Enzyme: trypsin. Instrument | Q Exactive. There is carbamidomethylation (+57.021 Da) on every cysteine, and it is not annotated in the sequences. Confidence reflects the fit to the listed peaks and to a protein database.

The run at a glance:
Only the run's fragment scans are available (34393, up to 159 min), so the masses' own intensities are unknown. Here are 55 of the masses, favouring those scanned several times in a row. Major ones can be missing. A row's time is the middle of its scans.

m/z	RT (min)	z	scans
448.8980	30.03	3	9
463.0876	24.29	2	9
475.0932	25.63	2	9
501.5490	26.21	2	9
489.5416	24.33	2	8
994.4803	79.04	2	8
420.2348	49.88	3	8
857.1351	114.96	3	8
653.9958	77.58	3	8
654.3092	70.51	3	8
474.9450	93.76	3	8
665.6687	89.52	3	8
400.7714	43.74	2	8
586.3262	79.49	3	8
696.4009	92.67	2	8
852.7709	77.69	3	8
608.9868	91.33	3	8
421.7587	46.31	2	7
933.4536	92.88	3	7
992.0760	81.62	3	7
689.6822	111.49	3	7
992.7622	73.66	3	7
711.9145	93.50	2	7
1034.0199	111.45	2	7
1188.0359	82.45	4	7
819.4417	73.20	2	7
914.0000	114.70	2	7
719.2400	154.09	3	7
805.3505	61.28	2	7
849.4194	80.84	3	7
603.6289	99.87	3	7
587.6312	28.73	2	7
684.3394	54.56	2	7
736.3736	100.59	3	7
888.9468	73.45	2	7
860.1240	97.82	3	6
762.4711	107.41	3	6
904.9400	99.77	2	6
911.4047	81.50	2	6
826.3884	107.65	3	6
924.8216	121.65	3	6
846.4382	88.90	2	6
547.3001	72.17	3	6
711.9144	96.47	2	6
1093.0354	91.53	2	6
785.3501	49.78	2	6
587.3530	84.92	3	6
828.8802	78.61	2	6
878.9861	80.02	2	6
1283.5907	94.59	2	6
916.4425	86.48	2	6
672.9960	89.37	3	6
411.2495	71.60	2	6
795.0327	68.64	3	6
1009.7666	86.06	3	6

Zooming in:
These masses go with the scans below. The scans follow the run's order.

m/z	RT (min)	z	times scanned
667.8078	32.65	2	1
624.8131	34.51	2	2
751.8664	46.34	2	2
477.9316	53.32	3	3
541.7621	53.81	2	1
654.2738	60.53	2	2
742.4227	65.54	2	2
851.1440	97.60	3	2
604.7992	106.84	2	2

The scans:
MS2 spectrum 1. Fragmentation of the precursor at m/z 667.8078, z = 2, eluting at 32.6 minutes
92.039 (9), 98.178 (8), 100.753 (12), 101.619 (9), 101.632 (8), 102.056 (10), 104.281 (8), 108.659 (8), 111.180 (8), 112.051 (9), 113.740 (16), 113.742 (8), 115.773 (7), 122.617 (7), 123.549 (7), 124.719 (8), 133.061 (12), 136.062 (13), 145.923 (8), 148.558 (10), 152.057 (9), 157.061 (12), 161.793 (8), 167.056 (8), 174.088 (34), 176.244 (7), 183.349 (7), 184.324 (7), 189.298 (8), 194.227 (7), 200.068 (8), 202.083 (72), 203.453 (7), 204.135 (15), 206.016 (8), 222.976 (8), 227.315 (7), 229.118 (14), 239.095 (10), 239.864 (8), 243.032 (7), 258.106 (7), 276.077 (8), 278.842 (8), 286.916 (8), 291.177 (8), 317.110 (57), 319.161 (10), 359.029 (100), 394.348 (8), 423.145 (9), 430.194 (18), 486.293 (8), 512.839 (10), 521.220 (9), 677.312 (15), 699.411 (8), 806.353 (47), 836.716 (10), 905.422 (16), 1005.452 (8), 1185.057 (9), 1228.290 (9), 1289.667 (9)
Assignment: NSDLVETEQDGK
Match probability: 99%
Marked peaks:
- 204.135: y2
- 319.161: y3
- 677.312: y6
- 806.353: y7
- 905.422: y8
- 202.083: b2
- 317.110: b3
- 430.194: b4
- 174.088: a2
- 102.056: imm. E

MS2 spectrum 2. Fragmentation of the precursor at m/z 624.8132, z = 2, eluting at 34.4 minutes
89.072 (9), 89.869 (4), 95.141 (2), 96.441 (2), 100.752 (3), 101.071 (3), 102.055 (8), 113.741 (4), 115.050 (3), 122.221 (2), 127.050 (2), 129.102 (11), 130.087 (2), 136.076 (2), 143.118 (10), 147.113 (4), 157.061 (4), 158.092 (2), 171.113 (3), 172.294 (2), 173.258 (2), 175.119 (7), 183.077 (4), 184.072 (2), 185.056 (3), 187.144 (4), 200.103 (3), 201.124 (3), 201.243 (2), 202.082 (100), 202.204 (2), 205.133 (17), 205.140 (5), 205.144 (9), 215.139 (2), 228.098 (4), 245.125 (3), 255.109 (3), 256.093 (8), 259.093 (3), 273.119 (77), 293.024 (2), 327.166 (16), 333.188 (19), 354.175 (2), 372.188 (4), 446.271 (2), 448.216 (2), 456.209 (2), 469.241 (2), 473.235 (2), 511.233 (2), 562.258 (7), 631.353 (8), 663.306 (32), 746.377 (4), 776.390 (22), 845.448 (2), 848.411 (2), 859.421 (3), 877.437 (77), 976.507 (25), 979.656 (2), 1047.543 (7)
Assignment: SNAVTITNDTGR
Match probability: 75%
Marked peaks:
- 175.119: y1
- 333.188: y3
- 448.216: y4
- 562.258: y5
- 663.306: y6
- 776.390: y7
- 877.437: y8
- 976.507: y9
- 1047.543: y10
- 202.082: b2
- 273.119: b3
- 372.188: b4
- 473.235: b5
- 158.092: y1-NH3
- 859.421: y8-H2O
- 184.072: b2-H2O
- 185.056: b2-NH3
- 255.109: b3-H2O
- 256.093: b3-NH3
- 354.175: b4-H2O
- 456.209: b5-NH3
- 245.125: a3
- 143.118: internal AV-CO
- 171.113: internal AV
- 187.144: internal TI-CO
- 201.124: internal VT
- 215.139: internal TI

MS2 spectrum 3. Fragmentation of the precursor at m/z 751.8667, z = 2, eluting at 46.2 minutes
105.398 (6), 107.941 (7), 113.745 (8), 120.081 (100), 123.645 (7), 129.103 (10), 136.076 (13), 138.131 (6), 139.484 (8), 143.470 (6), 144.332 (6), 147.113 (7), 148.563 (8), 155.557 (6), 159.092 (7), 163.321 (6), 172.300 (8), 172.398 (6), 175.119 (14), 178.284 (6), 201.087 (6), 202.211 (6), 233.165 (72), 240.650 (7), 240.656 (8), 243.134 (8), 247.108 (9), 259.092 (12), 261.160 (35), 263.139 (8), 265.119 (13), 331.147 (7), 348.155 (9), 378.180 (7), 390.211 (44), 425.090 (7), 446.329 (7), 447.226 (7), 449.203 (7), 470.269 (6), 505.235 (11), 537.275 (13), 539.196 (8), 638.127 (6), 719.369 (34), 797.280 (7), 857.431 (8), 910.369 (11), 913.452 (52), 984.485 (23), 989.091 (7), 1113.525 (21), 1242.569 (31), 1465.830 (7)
Assignment: FLEEAGHTIDGGTR
Match probability: 99%
Marked peaks:
- 175.119: y1
- 390.211: y4
- 505.235: y5
- 719.369: y7
- 913.452: y9
- 984.485: y10
- 1242.569: y12
- 261.160: b2
- 1113.525: b10
- 233.165: a2
- 201.087: internal EA
- 243.134: internal LE
- 259.092: internal EE
- 120.081: imm. F

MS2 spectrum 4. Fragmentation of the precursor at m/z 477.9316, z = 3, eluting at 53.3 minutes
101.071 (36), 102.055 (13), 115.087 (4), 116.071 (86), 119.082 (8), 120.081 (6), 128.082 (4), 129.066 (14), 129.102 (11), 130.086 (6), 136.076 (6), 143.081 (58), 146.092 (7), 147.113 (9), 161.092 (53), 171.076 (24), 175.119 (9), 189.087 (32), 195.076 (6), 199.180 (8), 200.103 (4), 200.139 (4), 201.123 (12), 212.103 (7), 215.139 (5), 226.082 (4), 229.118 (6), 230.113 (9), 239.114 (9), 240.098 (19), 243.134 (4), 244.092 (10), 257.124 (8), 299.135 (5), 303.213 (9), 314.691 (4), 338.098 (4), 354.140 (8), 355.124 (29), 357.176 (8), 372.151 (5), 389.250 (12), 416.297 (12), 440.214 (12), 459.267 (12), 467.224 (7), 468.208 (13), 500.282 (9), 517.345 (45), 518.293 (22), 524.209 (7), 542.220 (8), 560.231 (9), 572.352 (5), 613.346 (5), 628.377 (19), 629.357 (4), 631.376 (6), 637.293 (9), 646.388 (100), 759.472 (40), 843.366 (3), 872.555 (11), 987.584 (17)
Assignment: STQQDLIETIRK
Match probability: 99%
Marked peaks:
- 147.113: y1
- 303.213: y2
- 416.297: y3
- 517.345: y4
- 646.388: y5
- 759.472: y6
- 872.555: y7
- 987.584: y8
- 189.087: b2
- 560.231: b5
- 129.102: y1-H2O
- 130.086: y1-NH3
- 200.139: y3-NH3(2+)
- 628.377: y5-H2O
- 629.357: y5-NH3
- 314.691: y5-H2O(2+)
- 613.346: y10-H2O(2+)
- 171.076: b2-H2O
- 299.135: b3-H2O
- 542.220: b5-H2O
- 161.092: a2
- 201.123: internal DL-CO
- 212.103: internal TQ-H2O
- 215.139: internal TI
- 229.118: internal DL
- 230.113: internal TQ
- 243.134: internal IE
- 244.092: internal QD
- 257.124: internal QQ
- 357.176: internal QDL
- 372.151: internal QQD
- 500.282: internal ETIR
- 101.071: imm. Q
- 102.055: imm. E

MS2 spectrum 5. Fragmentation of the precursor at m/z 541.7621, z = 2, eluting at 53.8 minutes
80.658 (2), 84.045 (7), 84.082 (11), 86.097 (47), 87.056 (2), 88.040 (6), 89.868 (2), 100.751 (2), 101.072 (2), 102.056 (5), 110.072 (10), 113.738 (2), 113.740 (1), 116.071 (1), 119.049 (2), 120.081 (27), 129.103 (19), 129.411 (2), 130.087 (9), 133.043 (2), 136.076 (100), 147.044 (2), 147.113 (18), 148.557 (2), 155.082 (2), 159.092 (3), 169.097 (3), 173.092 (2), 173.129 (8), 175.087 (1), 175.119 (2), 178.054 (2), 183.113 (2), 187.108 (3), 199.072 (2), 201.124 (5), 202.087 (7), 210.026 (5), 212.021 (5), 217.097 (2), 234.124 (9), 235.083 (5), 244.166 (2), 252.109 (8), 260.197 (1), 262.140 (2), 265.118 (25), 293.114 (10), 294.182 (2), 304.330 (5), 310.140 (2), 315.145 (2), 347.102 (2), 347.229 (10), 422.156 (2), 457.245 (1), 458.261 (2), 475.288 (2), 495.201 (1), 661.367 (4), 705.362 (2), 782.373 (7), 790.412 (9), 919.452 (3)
Assignment: YEEWQSLK
Match probability: 99%
Marked peaks:
- 147.113: y1
- 260.197: y2
- 347.229: y3
- 475.288: y4
- 661.367: y5
- 790.412: y6
- 919.452: y7
- 293.114: b2
- 422.156: b3
- 129.103: y1-H2O
- 130.087: y1-NH3
- 458.261: y4-NH3
- 265.118: a2
- 173.129: internal SL-CO
- 183.113: internal SL-H2O
- 201.124: internal SL
- 315.145: internal WQ
- 84.045: imm. E-H2O
- 84.082: imm. K-NH3
- 86.097: imm. L/I
- 101.072: imm. Q
- 102.056: imm. E
- 136.076: imm. Y
- 159.092: imm. W

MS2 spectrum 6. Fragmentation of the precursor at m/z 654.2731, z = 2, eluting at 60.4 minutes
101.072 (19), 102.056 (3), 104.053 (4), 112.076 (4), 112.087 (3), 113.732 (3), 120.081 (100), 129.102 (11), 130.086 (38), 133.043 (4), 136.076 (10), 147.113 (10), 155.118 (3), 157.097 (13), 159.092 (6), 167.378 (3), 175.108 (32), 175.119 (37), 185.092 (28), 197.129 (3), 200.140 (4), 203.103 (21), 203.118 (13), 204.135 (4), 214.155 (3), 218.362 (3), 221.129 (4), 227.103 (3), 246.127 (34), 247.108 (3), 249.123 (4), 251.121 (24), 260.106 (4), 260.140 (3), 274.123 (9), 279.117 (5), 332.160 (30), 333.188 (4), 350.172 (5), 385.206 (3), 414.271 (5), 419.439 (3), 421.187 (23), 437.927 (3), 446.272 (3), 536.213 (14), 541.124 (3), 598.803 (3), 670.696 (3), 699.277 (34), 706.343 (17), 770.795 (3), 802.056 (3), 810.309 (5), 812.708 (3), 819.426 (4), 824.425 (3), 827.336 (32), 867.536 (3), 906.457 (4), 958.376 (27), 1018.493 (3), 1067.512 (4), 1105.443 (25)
Assignment: TTFMQYDMDR
Match probability: 99%
Marked peaks:
- 175.119: y1
- 421.187: y3
- 536.213: y4
- 699.277: y5
- 827.336: y6
- 958.376: y7
- 1105.443: y8
- 203.103: b2
- 350.172: b3
- 810.309: y6-NH3
- 185.092: b2-H2O
- 332.160: b3-H2O
- 175.108: a2
- 221.129: internal TF-CO
- 249.123: internal TF
- 251.121: internal FM-CO
- 260.106: internal MQ
- 279.117: internal FM
- 101.072: imm. Q
- 104.053: imm. M
- 112.087: imm. R-NH3
- 120.081: imm. F
- 136.076: imm. Y

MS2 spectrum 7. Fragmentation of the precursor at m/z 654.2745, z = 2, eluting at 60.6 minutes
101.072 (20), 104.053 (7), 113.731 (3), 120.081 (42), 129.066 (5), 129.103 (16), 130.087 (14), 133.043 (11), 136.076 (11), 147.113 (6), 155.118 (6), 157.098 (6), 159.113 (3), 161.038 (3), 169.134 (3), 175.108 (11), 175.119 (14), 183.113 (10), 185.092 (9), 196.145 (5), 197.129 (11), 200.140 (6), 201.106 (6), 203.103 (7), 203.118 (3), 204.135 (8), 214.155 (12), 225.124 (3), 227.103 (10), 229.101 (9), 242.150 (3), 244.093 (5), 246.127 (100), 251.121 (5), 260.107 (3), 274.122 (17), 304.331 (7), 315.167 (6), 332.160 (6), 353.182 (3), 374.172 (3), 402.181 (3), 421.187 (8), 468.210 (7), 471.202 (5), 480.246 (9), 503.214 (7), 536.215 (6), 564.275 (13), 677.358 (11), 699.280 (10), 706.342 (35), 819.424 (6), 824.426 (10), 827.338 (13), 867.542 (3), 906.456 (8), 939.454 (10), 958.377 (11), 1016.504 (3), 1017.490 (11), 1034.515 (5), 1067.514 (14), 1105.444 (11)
The same precursor as scan 6 and at about the same time. The peaks in common include that scan's b2, y1, y3, y4, y5, y6, y7 and y8.
Assignment: TTFMQYDMDR
Match probability: 99%
Marked peaks:
- 175.119: y1
- 421.187: y3
- 536.215: y4
- 699.280: y5
- 827.338: y6
- 958.377: y7
- 1105.444: y8
- 203.103: b2
- 185.092: b2-H2O
- 332.160: b3-H2O
- 175.108: a2
- 101.072: imm. Q
- 104.053: imm. M
- 120.081: imm. F
- 136.076: imm. Y

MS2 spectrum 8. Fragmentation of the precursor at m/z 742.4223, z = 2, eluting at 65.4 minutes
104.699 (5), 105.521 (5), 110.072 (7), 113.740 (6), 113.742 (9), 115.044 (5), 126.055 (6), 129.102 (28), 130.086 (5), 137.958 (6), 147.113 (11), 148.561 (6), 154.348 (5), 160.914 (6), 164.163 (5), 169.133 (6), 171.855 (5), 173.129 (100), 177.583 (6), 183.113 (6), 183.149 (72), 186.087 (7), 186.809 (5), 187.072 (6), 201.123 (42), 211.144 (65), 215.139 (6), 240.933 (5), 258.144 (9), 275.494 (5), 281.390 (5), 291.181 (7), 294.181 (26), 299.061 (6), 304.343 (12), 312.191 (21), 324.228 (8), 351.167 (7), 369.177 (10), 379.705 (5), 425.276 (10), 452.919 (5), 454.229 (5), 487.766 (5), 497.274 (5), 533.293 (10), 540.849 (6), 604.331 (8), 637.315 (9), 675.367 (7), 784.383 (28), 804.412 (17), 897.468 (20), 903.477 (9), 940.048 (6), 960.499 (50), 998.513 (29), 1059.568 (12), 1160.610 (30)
Assignment: LPITVGVEAAGTVEK
Match probability: 99%
Marked peaks:
- 147.113: y1
- 533.293: y5
- 604.331: y6
- 675.367: y7
- 804.412: y8
- 903.477: y9
- 960.499: y10
- 1059.568: y11
- 1160.610: y12
- 211.144: b2
- 324.228: b3
- 425.276: b4
- 129.102: y1-H2O
- 130.086: y1-NH3
- 258.144: y2-H2O
- 183.149: a2
- 294.181: internal PIT-H2O
- 312.191: internal PIT
Looks chimeric with: TVEGVTLFGTASSSK (2+, m/z 742.39): b2 201.123, y7 637.315, y8 784.383, y9 897.468, y10 998.513

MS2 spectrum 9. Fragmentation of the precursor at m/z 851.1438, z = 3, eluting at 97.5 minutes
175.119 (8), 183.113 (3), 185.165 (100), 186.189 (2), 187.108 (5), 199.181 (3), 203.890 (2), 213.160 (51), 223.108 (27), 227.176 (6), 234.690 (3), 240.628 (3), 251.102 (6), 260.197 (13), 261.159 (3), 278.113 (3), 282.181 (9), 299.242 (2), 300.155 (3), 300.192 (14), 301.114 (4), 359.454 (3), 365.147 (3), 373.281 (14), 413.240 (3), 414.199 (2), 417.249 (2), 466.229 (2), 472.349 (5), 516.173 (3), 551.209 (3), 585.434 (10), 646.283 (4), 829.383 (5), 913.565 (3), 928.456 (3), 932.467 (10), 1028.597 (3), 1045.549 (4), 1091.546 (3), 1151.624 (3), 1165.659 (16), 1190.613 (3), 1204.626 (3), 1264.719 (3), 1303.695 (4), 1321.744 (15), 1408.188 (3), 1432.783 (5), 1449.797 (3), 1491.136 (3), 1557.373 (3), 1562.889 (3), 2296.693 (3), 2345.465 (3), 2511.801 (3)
Assignment: IVSYNGELLLQGVHDNVDIVLLK
Match probability: 99%
Marked peaks:
- 260.197: y2
- 373.281: y3
- 472.349: y4
- 585.434: y5
- 913.565: y8
- 1028.597: y9
- 1165.659: y10
- 1264.719: y11
- 1321.744: y12
- 1449.797: y13
- 1562.889: y14
- 213.160: b2
- 300.192: b3
- 1432.783: y13-NH3
- 282.181: b3-H2O
- 185.165: a2
- 187.108: internal VS
- 199.181: internal LL-CO
- 223.108: internal SY-CO
- 227.176: internal LL
- 251.102: internal SY
- 278.113: internal YN
- 300.155: internal GEL
- 301.114: internal NGE
- 365.147: internal SYN
- 413.240: internal GELL
- 414.199: internal NGEL

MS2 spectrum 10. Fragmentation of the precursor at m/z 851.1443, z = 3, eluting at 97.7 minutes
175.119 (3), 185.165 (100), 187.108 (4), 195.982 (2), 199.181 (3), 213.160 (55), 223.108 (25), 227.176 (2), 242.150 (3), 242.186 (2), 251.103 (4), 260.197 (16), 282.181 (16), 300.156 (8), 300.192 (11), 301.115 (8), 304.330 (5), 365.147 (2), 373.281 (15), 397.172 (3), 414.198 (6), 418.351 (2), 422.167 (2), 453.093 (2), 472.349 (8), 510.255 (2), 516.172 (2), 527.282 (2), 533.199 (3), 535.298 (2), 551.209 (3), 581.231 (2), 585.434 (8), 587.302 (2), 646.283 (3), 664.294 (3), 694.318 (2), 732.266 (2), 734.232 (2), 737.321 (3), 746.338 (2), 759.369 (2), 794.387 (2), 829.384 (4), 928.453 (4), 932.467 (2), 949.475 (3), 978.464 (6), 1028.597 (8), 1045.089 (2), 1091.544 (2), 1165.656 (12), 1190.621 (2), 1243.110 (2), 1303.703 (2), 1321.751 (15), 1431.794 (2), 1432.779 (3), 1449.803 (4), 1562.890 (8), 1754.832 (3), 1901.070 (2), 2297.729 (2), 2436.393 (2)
Same precursor as scan 9 and at about the same time. Shared peaks include scan 9's y3, y4, y5, y9, y10, y12, y13 and y14.
Assignment: IVSYNGELLLQGVHDNVDIVLLK
Match probability: 99%
Marked peaks:
- 260.197: y2
- 373.281: y3
- 472.349: y4
- 585.434: y5
- 1028.597: y9
- 1165.656: y10
- 1321.751: y12
- 1449.803: y13
- 1562.890: y14
- 1045.089: y19(2+)
- 213.160: b2
- 300.192: b3
- 242.186: y2-H2O
- 1431.794: y13-H2O
- 1432.779: y13-NH3
- 1901.070: y17-NH3
- 282.181: b3-H2O
- 746.338: b7-NH3
- 185.165: a2
- 187.108: internal VS
- 199.181: internal LL-CO
- 223.108: internal SY-CO
- 227.176: internal LL
- 242.150: internal LQ
- 251.103: internal SY
- 300.156: internal GEL
- 301.115: internal NGE
- 365.147: internal SYN
- 414.198: internal NGEL
- 422.167: internal SYNG

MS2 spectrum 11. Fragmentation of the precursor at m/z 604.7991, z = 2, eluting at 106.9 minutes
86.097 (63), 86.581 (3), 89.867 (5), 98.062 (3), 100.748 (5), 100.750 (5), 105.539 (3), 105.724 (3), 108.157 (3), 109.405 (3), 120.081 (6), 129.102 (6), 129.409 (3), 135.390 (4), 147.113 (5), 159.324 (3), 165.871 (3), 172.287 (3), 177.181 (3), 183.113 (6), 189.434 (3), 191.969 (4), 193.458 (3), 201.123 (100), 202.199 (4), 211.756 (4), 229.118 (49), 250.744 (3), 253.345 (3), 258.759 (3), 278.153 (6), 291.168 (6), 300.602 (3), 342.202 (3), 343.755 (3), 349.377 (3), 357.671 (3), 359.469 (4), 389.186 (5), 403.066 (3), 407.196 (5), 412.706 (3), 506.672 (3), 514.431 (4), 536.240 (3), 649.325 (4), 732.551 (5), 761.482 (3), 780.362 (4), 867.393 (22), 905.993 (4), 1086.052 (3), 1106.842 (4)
Assignment: DLLSMLEEMK
Match probability: 99%
Marked peaks:
- 147.113: y1
- 278.153: y2
- 407.196: y3
- 536.240: y4
- 649.325: y5
- 780.362: y6
- 867.393: y7
- 229.118: b2
- 342.202: b3
- 129.102: y1-H2O
- 389.186: y3-H2O
- 201.123: a2
- 86.097: imm. L/I

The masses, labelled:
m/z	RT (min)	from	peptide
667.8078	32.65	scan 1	NSDLVETEQDGK
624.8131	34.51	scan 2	SNAVTITNDTGR (uncertain)
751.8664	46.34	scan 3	FLEEAGHTIDGGTR
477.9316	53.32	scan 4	STQQDLIETIRK
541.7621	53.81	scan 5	YEEWQSLK
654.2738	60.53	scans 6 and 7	TTFMQYDMDR
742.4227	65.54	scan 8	LPITVGVEAAGTVEK
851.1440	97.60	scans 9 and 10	IVSYNGELLLQGVHDNVDIVLLK
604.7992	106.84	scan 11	DLLSMLEEMK